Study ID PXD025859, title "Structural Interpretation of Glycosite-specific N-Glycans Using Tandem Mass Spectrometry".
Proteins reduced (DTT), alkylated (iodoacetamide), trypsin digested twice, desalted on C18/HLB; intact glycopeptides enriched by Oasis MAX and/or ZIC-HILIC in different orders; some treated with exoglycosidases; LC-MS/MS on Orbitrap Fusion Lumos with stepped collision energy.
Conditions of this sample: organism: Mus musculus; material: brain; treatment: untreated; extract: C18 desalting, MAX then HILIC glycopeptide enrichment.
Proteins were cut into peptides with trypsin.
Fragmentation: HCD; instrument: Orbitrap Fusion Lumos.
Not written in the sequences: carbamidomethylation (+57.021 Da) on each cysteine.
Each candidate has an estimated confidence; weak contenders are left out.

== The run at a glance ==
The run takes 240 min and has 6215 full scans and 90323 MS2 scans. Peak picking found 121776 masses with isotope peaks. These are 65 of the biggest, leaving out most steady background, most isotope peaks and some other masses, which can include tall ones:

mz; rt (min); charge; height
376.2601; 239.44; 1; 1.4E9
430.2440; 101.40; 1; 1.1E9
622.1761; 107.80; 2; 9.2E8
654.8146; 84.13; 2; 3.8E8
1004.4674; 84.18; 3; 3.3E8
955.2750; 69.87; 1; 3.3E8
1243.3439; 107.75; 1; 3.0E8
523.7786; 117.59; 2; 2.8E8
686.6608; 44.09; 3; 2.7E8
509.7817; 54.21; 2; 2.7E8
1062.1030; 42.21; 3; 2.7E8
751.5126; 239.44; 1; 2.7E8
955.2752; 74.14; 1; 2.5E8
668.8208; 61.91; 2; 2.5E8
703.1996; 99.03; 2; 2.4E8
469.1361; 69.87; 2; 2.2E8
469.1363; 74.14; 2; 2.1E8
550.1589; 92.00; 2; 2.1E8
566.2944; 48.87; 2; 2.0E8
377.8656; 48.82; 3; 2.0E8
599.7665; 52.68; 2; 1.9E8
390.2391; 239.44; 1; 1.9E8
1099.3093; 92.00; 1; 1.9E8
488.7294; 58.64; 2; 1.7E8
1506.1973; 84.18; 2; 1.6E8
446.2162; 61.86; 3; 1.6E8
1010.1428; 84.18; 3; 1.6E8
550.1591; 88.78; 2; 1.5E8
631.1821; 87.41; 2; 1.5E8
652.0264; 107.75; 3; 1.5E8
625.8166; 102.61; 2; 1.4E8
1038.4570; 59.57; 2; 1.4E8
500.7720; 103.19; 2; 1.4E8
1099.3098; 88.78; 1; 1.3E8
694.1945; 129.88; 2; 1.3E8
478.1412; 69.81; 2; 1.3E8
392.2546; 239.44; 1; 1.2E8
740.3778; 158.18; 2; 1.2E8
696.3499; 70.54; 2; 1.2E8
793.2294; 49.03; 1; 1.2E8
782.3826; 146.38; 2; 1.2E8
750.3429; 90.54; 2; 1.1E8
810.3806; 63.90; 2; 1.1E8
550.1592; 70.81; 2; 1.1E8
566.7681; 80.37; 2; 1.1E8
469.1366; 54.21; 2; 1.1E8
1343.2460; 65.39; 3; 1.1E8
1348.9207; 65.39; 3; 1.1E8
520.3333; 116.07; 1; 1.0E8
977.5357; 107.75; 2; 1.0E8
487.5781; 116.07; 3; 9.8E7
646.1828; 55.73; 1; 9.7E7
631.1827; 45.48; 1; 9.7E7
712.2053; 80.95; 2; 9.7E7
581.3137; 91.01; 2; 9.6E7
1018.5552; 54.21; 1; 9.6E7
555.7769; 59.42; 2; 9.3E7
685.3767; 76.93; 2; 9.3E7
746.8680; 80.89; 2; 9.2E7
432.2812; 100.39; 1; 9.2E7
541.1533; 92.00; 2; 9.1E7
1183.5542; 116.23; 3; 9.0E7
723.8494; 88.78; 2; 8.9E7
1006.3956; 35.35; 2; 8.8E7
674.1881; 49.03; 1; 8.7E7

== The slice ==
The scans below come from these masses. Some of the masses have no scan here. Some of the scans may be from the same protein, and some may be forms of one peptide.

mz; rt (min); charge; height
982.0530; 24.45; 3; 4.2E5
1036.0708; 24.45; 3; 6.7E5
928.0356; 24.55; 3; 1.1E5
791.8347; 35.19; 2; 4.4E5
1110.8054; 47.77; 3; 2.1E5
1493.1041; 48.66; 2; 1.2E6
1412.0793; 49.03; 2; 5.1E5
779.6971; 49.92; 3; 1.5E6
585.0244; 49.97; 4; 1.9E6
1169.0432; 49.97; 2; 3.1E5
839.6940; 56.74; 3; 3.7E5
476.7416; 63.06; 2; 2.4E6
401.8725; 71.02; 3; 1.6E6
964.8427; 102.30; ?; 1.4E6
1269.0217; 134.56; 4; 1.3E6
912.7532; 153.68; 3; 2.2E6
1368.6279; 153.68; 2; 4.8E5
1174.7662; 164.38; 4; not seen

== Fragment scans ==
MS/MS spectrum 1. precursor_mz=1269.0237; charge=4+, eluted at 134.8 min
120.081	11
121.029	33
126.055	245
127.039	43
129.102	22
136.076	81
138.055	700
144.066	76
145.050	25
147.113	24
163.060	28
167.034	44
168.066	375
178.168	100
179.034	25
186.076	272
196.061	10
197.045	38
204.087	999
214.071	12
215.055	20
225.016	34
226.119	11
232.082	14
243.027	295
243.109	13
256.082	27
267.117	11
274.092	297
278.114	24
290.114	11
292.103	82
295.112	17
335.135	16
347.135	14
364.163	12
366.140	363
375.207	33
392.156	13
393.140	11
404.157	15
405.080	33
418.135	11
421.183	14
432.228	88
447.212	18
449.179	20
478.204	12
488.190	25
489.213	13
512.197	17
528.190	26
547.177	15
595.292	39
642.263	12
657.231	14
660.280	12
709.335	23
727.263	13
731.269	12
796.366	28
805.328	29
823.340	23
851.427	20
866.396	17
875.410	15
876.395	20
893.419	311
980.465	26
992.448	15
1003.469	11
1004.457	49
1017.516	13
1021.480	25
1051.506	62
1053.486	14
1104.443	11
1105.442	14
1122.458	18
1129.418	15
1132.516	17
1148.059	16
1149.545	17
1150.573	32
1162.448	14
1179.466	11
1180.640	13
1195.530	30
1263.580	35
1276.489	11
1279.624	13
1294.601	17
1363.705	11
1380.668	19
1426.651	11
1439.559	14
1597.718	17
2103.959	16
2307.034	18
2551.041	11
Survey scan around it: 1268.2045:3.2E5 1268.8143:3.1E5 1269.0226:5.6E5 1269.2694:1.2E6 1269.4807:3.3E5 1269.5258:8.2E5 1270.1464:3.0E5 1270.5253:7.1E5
Peak labels: y1 at 147.113; y7 at 851.427; y8 at 980.465; y9 at 1051.506; y10 at 1150.573; y11 at 1279.624; y12 at 1380.668; b2 at 295.112; y1-H2O at 129.102; y14-H2O^2 at 796.366; a2 at 267.117; ox HexNAc fragment at 138.055; ox HexNAc fragment at 144.066; ox HexNAc-2H2O at 168.066; ox HexNAc-H2O at 186.076; ox HexNAc at 204.087; ox HexHexNAc at 366.140; ox HexHexNAcFuc at 512.197; ox Hex2HexNAc at 528.190; Y0 at 2103.959; Y1 at 2307.034; int. NY at 278.114; int. NNY at 392.156; imm Y at 136.076
Putative peptide: MYVTNDTEVAENNYEALK with an N-glycan of about 2969 Da, composition not settled, high, 90%
From: Lysosomal protective protein (Ctsa, P16675)

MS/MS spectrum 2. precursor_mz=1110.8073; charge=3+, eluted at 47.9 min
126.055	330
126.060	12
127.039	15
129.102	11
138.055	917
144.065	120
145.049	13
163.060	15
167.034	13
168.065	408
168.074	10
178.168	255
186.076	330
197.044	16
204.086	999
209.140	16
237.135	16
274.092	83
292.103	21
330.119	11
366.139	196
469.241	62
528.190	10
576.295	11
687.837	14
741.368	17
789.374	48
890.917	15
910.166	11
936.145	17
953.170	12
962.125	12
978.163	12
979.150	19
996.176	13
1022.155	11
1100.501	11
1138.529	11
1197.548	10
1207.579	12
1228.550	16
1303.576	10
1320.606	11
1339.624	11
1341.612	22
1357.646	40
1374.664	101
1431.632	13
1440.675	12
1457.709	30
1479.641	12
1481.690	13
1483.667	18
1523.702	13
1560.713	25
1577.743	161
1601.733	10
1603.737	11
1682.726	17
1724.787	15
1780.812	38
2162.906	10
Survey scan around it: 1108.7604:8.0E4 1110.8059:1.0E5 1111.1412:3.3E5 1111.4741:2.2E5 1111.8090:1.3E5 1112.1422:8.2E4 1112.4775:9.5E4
Peak labels: y9 at 1138.529; b2 at 237.135; b6 at 741.368; b9 at 1100.501; b10 at 1228.550; y1-H2O at 129.102; a2 at 209.140; ox HexNAc fragment at 138.055; ox HexNAc fragment at 144.065; ox HexNAc-2H2O at 168.065; ox HexNAc-H2O at 186.076; ox HexNAc at 204.086; ox HexHexNAc at 366.139; ox Hex2HexNAc at 528.190; Y0^2 at 687.837; Y1^2 at 789.374; Y2^2 at 890.917; Y0 at 1374.664; Y1 at 1577.743; Y2 at 1780.812
Putative peptide: HVYNNLTEEQK carrying about 1956 Da of N-glycan of unsettled composition, high, 90%
From: CXADR-like membrane protein (Clmp, Q8R373)

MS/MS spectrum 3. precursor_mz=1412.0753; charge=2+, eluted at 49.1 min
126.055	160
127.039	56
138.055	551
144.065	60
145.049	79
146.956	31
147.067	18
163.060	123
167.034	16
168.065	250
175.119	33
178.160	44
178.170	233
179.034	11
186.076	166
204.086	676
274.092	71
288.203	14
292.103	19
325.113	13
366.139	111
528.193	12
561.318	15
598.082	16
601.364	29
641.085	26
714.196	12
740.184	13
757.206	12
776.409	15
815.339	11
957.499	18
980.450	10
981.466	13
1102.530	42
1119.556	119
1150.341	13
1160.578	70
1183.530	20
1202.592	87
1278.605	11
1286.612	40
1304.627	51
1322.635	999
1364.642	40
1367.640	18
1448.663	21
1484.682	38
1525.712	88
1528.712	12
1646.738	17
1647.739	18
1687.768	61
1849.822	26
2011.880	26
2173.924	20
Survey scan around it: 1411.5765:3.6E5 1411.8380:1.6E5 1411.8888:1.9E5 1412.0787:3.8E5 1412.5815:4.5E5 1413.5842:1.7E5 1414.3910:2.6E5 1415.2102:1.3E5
Peak labels: y1 at 175.119; y2 at 288.203; y4 at 561.318; y6 at 776.409; b8-NH3 at 815.339; ox HexNAc fragment at 138.055; ox HexNAc fragment at 144.065; ox HexNAc-2H2O at 168.065; ox HexNAc-H2O at 186.076; ox HexNAc at 204.086; ox HexHexNAc at 366.139; ox Hex2HexNAc at 528.193; Y0 at 1119.556; Y1 at 1322.635; Y2 at 1525.712; Y3 at 1687.768; Y4 at 1849.822; Y5 at 2011.880
Putative peptide: GATNNTCIIR with an N-glycan of about 1703 Da, composition not settled, taking the precursor as the M+1 isotope peak, high, 90%
From: Nuclear pore membrane glycoprotein 210 (Nup210, Q9QY81)

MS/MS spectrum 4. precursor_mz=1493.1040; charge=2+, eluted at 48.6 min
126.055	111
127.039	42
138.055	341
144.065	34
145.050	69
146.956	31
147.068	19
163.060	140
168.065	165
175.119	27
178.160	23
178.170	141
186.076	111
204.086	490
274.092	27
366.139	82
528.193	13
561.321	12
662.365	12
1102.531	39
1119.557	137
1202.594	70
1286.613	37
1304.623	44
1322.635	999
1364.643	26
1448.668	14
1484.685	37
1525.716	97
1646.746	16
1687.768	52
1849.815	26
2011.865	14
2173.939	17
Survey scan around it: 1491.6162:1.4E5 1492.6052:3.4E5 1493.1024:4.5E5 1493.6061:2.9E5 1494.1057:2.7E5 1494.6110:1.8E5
Peak labels: nothing assigned
Putative peptide: no reliable match

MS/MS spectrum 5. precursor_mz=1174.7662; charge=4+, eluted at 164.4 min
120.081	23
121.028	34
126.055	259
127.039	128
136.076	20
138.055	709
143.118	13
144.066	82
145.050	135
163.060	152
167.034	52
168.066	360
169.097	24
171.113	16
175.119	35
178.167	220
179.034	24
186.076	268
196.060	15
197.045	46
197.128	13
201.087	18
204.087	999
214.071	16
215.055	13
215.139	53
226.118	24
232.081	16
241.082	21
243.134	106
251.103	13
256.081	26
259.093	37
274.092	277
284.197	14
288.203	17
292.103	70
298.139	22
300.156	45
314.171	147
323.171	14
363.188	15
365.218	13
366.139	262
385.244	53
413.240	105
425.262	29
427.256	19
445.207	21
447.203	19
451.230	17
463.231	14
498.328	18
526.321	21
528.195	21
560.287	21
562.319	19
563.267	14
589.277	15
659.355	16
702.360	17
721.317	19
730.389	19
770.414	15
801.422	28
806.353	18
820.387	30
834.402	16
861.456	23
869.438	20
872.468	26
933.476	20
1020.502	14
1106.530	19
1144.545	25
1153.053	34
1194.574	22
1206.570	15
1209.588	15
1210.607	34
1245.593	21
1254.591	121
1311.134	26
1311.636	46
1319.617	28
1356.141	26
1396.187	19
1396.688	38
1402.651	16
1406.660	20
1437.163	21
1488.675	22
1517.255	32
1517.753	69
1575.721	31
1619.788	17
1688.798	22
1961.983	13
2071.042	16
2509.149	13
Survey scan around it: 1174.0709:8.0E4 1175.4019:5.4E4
Peak labels: nothing assigned
Putative peptide: not identified

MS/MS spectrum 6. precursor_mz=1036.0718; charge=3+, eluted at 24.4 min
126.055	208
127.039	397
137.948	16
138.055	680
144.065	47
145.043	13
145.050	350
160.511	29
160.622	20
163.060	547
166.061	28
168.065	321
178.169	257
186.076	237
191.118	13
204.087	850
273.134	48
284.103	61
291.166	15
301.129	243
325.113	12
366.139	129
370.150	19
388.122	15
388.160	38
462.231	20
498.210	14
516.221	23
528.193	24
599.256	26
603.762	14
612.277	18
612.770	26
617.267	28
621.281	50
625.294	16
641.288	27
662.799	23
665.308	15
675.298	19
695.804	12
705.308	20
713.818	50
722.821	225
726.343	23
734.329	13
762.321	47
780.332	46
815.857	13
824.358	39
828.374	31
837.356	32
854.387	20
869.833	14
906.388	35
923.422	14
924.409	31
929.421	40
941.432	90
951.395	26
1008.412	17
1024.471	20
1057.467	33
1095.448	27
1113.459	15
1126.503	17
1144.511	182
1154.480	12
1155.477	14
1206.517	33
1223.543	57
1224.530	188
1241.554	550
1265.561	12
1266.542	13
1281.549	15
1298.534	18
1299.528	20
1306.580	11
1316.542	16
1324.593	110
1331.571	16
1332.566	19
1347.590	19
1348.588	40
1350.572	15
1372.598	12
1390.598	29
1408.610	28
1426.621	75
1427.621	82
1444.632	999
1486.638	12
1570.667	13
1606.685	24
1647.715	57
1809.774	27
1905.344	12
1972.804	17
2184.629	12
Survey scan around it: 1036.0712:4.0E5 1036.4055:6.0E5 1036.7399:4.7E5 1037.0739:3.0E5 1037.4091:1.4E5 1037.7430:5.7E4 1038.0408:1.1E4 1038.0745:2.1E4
Peak labels: y3 at 291.166; y5 at 462.231; y6 at 625.294; y7 at 726.343; y9 at 941.432; b2 at 301.129; b3 at 388.160; b4 at 516.221; b5 at 617.267; b6 at 780.332; b7 at 837.356; b8 at 951.395; b9 at 1008.412; b10 at 1095.448; y9-H2O at 923.422; y9-NH3 at 924.409; b3-H2O at 370.150; b4-H2O at 498.210; b5-H2O at 599.256; b6-H2O at 762.321; a2 at 273.134; ox HexNAc fragment at 138.055; ox HexNAc fragment at 144.065; ox HexNAc-2H2O at 168.065; ox HexNAc-H2O at 186.076; ox HexNAc at 204.087; ox HexHexNAc at 366.139; ox Hex2HexNAc at 528.193; Y0^2 at 621.281; Y1^2 at 722.821; Y2^2 at 824.358; Y0 at 1241.554; Y1 at 1444.632; Y2 at 1647.715; Y3 at 1809.774
Putative peptide: YHSQTYGN[Glycan:HexNAc2Hex9]GSK, high, 90%
From: Protein OS-9 (Os9, Q8K2C7)

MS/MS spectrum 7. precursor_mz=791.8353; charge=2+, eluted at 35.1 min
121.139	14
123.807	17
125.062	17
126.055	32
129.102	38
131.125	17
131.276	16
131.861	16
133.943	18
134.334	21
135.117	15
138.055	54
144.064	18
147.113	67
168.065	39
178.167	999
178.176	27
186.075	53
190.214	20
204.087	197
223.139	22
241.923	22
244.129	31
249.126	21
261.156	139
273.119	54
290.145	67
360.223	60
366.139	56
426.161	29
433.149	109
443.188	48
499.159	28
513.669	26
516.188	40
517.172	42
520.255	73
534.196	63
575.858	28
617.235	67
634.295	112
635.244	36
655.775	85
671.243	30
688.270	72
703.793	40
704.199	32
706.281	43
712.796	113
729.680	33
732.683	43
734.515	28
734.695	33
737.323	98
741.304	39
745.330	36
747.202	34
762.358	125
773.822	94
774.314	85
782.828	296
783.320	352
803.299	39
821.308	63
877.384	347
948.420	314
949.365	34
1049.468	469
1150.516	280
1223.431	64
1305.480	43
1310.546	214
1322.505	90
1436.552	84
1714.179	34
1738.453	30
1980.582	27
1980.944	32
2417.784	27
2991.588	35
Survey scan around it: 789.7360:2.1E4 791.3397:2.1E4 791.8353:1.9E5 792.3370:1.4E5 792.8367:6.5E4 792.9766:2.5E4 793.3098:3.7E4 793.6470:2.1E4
Peak labels: y1 at 147.113; y2 at 261.156; y3 at 360.223; y4 at 520.255; y5 at 634.295; y6 at 762.358; y7 at 877.384; y8 at 948.420; y9 at 1049.468; y10 at 1150.516; y11 at 1310.546; y11^2 at 655.775; y12^2 at 712.796; y13^2 at 741.304; b3 at 273.119; b4 at 433.149; b5 at 534.196; b6 at 635.244; b7 at 706.281; b8 at 821.308; b9 at 949.365; b11 at 1223.431; b12 at 1322.505; b13 at 1436.552; y1-H2O at 129.102; y2-NH3 at 244.129; y6-NH3 at 745.330; y12-H2O^2 at 703.793; b5-H2O at 516.188; b5-NH3 at 517.172; b6-H2O at 617.235; b7-H2O at 688.270; b8-H2O at 803.299; b12-NH3 at 1305.480; precursor-H2O^2 at 782.828; precursor-NH3^2 at 783.320
Putative peptide: TGNCTTADQNCVNK, very high, 99%
From: Potassium voltage-gated channel subfamily A member 1 (Kcna1, P16388)

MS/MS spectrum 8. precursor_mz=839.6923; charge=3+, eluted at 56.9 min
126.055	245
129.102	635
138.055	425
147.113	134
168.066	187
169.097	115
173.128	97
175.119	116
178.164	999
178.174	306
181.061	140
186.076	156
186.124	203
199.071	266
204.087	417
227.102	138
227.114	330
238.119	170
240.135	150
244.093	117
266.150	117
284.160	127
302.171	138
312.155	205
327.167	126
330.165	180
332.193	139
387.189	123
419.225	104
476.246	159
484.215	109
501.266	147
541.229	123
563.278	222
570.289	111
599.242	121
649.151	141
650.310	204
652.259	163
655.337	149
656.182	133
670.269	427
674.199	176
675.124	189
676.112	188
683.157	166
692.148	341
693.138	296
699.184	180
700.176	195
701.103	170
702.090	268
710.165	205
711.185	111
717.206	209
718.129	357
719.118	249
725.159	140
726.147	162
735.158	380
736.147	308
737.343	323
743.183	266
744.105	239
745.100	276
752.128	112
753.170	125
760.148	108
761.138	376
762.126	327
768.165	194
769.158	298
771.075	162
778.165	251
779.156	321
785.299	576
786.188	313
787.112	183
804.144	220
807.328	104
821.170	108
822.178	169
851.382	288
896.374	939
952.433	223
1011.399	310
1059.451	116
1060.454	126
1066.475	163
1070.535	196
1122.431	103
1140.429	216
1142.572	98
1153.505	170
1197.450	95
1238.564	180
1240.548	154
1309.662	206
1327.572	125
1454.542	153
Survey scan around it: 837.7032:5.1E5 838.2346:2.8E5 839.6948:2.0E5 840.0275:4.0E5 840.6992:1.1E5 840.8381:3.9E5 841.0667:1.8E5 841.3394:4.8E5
Peak labels: y1 at 147.113; y3 at 332.193; y4 at 419.225; y5 at 476.246; y6 at 563.278; y7 at 650.310; y8 at 737.343; y9 at 851.382; y10 at 952.433; y11 at 1066.475; y12 at 1153.505; y13 at 1240.548; y14 at 1327.572; b3 at 330.165; b4 at 387.189; y1-H2O at 129.102; b2-H2O at 199.071; b3-H2O at 312.155; a3 at 302.171
Putative peptide: [Acetyl]-SSLGGGSQDAGGSSSSSNTNSSSGSGQK, very high, 99%
From: CXXC-type zinc finger protein 5 (Cxxc5, Q91WA4)

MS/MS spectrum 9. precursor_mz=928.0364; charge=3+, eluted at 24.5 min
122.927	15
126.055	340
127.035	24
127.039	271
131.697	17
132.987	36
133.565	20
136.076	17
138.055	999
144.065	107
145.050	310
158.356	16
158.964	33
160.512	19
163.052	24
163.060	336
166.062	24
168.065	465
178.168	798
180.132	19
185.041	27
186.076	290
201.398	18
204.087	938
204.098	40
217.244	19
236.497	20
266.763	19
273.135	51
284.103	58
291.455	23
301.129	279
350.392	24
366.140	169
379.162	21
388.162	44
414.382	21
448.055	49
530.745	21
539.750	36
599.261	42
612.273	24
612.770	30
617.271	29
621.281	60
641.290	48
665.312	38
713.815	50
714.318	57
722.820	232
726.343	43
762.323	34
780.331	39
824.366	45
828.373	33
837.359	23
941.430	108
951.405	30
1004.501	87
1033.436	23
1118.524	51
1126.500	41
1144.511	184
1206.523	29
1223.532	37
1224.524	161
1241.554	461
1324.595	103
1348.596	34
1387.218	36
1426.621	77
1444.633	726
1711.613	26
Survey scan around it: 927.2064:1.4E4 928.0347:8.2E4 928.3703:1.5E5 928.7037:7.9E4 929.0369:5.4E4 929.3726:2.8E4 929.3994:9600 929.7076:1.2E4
Peak labels: y7 at 726.343; y9 at 941.430; y10^2 at 539.750; b2 at 301.129; b3 at 388.162; b5 at 617.271; b6 at 780.331; b7 at 837.359; b8 at 951.405; y10-H2O^2 at 530.745; b5-H2O at 599.261; b6-H2O at 762.323; a2 at 273.135; ox HexNAc fragment at 138.055; ox HexNAc fragment at 144.065; ox HexNAc-2H2O at 168.065; ox HexNAc-H2O at 186.076; ox HexNAc at 204.087; ox HexHexNAc at 366.140; Y0^2 at 621.281; Y1^2 at 722.820; Y2^2 at 824.366; Y0 at 1241.554; Y1 at 1444.633; imm Y at 136.076
Putative peptide: YHSQTYGN[Glycan:HexNAc2Hex7]GSK, high, 90%
From: Protein OS-9 (Os9, Q8K2C7)

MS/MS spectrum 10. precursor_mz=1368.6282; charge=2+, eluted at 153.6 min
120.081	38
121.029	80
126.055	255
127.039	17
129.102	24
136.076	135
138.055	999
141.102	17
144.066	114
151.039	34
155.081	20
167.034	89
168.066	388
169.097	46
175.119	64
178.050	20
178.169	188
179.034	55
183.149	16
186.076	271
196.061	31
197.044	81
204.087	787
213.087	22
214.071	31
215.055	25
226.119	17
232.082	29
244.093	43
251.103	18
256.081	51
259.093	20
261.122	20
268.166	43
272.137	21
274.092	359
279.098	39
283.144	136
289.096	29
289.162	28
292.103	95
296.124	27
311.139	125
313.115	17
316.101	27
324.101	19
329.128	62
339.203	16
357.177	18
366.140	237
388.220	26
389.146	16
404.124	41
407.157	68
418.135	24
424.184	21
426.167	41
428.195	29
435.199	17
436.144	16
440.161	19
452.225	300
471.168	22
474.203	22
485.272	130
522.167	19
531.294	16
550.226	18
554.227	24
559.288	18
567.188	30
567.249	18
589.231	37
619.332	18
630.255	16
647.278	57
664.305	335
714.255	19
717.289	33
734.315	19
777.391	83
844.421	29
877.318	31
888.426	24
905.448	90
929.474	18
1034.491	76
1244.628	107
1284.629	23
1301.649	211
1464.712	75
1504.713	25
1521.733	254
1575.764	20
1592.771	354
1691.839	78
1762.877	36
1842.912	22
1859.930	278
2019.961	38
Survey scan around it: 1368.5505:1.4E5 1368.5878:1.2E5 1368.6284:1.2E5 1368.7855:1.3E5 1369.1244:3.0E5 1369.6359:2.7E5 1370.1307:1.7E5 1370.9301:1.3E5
Peak labels: y1 at 175.119; y2 at 289.162; y3 at 452.225; y4 at 567.249; y5 at 664.305; y6 at 777.391; y7 at 905.448; y8 at 1034.491; y10 at 1244.628; y11 at 1301.649; y12 at 1464.712; y13 at 1521.733; y14 at 1592.771; y15 at 1691.839; y16 at 1762.877; y17 at 1859.930; y18 at 2019.961; b2 at 311.139; b3 at 474.203; b4 at 589.231; b5 at 717.289; b6 at 877.318; y2-NH3 at 272.137; y3-NH3 at 435.199; y4-NH3 at 550.226; y5-NH3 at 647.278; y7-NH3 at 888.426; y11-NH3 at 1284.629; y13-NH3 at 1504.713; y17-NH3 at 1842.912; a2 at 283.144; int. PAV at 268.166; int. CPA at 329.128; int. QLP at 339.203; int. DQC at 404.124; int. YDQ at 407.157; int. FYD at 426.167; int. CPAV at 428.195; int. FYDQ at 554.227; int. PAVAGY at 559.288; int. YDQC at 567.188; imm F at 120.081; imm Y at 136.076
Putative peptide: YFYDQCPAVAGYGPIEQLPDYNR, very high, 99%
From: Cytochrome b-c1 complex subunit 1, mitochondrial (Uqcrc1, Q9CZ13)

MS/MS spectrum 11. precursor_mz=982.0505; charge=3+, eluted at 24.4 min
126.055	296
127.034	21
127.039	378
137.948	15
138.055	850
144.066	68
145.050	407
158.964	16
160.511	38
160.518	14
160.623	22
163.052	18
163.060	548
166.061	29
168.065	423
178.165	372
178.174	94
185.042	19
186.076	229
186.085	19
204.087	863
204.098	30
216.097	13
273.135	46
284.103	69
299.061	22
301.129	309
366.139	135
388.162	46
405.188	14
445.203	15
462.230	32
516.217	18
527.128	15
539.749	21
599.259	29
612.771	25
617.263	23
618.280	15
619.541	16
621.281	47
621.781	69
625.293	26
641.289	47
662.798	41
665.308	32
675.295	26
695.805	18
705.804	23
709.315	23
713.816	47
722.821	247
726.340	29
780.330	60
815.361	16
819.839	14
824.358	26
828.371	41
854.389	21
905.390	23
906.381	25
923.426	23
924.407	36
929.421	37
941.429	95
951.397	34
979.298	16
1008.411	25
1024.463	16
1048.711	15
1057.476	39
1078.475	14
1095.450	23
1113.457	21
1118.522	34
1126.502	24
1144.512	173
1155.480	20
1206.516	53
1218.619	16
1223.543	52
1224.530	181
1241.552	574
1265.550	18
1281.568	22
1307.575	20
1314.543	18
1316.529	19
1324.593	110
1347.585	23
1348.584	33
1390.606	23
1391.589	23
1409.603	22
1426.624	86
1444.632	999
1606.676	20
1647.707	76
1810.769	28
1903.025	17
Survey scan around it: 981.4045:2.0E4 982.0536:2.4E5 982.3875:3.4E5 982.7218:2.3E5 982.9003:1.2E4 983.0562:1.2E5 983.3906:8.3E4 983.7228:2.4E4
Peak labels: y5 at 462.230; y6 at 625.293; y7 at 726.340; y8 at 854.389; y9 at 941.429; y10 at 1078.475; y10^2 at 539.749; b2 at 301.129; b3 at 388.162; b4 at 516.217; b5 at 617.263; b6 at 780.330; b8 at 951.397; b9 at 1008.411; b10 at 1095.450; y5-NH3 at 445.203; y7-NH3 at 709.315; y9-H2O at 923.426; y9-NH3 at 924.407; b5-H2O at 599.259; a2 at 273.135; ox HexNAc fragment at 138.055; ox HexNAc fragment at 144.066; ox HexNAc-2H2O at 168.065; ox HexNAc-H2O at 186.076; ox HexNAc at 204.087; ox HexHexNAc at 366.139; Y0^2 at 621.281; Y1^2 at 722.821; Y2^2 at 824.358; Y3^2 at 905.390; Y0 at 1241.552; Y1 at 1444.632; Y2 at 1647.707; int. SQ at 216.097; Y0^2 iso1 at 621.781
Putative peptide: YHSQTYGN[Glycan:HexNAc2Hex8]GSK, high, 90%
From: Protein OS-9 (Os9, Q8K2C7)

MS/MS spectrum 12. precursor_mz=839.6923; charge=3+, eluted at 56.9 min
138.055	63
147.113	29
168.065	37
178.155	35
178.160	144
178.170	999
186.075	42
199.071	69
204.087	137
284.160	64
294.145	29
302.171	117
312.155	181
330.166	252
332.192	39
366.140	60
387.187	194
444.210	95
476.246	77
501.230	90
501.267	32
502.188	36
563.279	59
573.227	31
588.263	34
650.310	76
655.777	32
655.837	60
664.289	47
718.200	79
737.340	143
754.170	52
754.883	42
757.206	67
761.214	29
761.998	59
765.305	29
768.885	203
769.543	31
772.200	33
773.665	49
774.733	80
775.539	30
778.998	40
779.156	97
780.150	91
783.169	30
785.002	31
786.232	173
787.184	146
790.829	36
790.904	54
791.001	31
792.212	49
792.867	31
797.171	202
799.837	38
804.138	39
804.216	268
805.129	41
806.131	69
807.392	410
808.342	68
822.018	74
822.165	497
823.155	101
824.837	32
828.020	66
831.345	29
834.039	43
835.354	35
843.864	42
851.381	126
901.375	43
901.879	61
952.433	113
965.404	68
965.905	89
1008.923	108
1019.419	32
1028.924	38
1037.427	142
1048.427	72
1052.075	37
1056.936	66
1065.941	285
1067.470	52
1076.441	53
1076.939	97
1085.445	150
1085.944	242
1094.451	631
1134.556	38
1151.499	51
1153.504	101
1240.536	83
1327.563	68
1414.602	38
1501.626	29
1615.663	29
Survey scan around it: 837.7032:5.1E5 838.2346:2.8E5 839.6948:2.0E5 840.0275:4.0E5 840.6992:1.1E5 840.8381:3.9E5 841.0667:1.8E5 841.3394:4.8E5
Same precursor as scan 8 and at about the same time. Shared peaks include scan 8's y6, y7, y8, y9, y10, y12, y13 and y14.
Peak labels: y1 at 147.113; y3 at 332.192; y5 at 476.246; y6 at 563.279; y7 at 650.310; y8 at 737.340; y9 at 851.381; y10 at 952.433; y12 at 1153.504; y13 at 1240.536; y14 at 1327.563; y14^2 at 664.289; y15 at 1414.602; y16 at 1501.626; y18 at 1615.663; y18^2 at 808.342; y19^2 at 843.864; y20^2 at 901.375; y21^2 at 965.404; y22^2 at 1008.923; y23^2 at 1037.427; y24^2 at 1065.941; y25^2 at 1094.451; b3 at 330.166; b4 at 387.187; b5 at 444.210; b6 at 501.230; b7 at 588.263; b9 at 831.345; y14-NH3^2 at 655.777; y18-NH3^2 at 799.837; y19-NH3^2 at 835.354; y23-NH3^2 at 1028.924; y24-H2O^2 at 1056.936; y25-NH3^2 at 1085.944; b2-H2O at 199.071; b3-H2O at 312.155; b13-H2O at 1085.445; a3 at 302.171; y20^2 iso1 at 901.879; y21^2 iso1 at 965.905
Putative peptide: [Acetyl]-SSLGGGSQDAGGSSSSSNTNSSSGSGQK, very high, 99%
From: CXXC-type zinc finger protein 5 (Cxxc5, Q91WA4)

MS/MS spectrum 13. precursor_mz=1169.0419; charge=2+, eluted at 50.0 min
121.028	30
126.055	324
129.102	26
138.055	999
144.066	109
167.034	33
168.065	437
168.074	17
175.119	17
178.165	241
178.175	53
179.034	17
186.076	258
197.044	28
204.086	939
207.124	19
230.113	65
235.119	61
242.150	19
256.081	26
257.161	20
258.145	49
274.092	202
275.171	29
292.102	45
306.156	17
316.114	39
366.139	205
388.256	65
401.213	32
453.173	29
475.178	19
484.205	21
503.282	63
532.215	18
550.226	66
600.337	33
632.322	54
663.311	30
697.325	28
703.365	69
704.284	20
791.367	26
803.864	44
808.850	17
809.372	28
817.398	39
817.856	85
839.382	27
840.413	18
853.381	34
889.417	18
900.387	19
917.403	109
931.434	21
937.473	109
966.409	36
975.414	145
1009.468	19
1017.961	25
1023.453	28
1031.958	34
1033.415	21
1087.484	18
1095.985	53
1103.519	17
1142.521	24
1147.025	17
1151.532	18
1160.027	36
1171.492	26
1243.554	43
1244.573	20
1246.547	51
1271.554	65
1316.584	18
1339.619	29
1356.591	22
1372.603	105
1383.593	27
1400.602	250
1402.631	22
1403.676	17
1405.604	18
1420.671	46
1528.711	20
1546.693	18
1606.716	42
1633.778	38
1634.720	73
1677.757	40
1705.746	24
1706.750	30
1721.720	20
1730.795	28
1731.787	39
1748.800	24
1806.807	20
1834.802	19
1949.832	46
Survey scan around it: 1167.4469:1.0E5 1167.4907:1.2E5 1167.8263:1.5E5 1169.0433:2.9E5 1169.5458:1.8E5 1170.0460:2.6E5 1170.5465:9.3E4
Peak labels: y2 at 275.171; y3 at 388.256; y4 at 503.282; y5 at 632.322; y6 at 703.365; y7 at 840.413; y8 at 937.473; y12 at 1420.671; y14 at 1633.778; y14^2 at 817.398; y15 at 1748.800; b2 at 230.113; b7 at 704.284; b9 at 917.403; b11 at 1142.521; b12 at 1271.554; b13 at 1400.602; b15 at 1634.720; b15^2 at 817.856; b16 at 1705.746; b16^2 at 853.381; b17 at 1834.802; b18 at 1949.832; b18^2 at 975.414; b19^2 at 1031.958; b20^2 at 1095.985; y1-H2O at 129.102; y2-H2O at 257.161; y2-NH3 at 258.145; y15-H2O at 1730.795; y15-NH3 at 1731.787; b9-NH3 at 900.387; b13-NH3 at 1383.593; b15-H2O^2 at 808.850; b18-H2O^2 at 966.409; b19-NH3^2 at 1023.453; b20-NH3^2 at 1087.484; a9 at 889.417; a13 at 1372.603; a15 at 1606.716; a16 at 1677.757; a17 at 1806.807; precursor-H2O^2 at 1160.027; int. PHA at 306.156; int. AED at 316.114; int. HAED at 453.173; int. PQEE at 484.205; int. PHAED at 550.226; int. PHAEDL at 663.311; b16 iso1 at 1706.750
Putative peptide: TQSSGQDGRPQEEPHAEDLQK, very high, 99%
From: Phosphatidylinositol 4-phosphate 5-kinase type-1 gamma (Pip5k1c, O70161)

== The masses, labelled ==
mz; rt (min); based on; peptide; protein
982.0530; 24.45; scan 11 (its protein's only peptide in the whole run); YHSQTYGN[Glycan:HexNAc2Hex8]GSK; Os9 (rests on one peptide)
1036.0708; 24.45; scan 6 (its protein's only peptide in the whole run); YHSQTYGN[Glycan:HexNAc2Hex9]GSK; Os9 (rests on one peptide)
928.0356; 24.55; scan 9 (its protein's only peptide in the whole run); YHSQTYGN[Glycan:HexNAc2Hex7]GSK; Os9 (rests on one peptide)
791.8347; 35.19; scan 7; TGNCTTADQNCVNK; Kcna1
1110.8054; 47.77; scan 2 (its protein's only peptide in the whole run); HVYNNLTEEQK, glycosylated (about 1956 Da of glycan, composition uncertain); Clmp (rests on one peptide)
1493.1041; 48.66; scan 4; not assigned; -
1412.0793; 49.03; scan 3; GATNNTCIIR, glycosylated (about 1703 Da of glycan, composition uncertain), taking the precursor as the M+1 isotope peak; Nup210
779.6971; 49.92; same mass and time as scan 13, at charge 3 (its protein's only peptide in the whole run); TQSSGQDGRPQEEPHAEDLQK; Pip5k1c (rests on one peptide)
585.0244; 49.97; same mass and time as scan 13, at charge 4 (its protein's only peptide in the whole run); TQSSGQDGRPQEEPHAEDLQK; Pip5k1c (rests on one peptide)
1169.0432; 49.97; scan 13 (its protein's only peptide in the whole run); TQSSGQDGRPQEEPHAEDLQK; Pip5k1c (rests on one peptide)
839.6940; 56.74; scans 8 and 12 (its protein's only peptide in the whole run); [Acetyl]-SSLGGGSQDAGGSSSSSNTNSSSGSGQK; Cxxc5 (rests on one peptide)
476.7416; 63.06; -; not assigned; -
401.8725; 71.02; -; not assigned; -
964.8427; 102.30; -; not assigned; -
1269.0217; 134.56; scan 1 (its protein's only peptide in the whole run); MYVTNDTEVAENNYEALK, glycosylated (about 2969 Da of glycan, composition uncertain); Ctsa (rests on one peptide)
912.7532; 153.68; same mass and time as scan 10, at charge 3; YFYDQCPAVAGYGPIEQLPDYNR; Uqcrc1
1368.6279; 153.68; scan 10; YFYDQCPAVAGYGPIEQLPDYNR; Uqcrc1
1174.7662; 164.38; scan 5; not assigned; -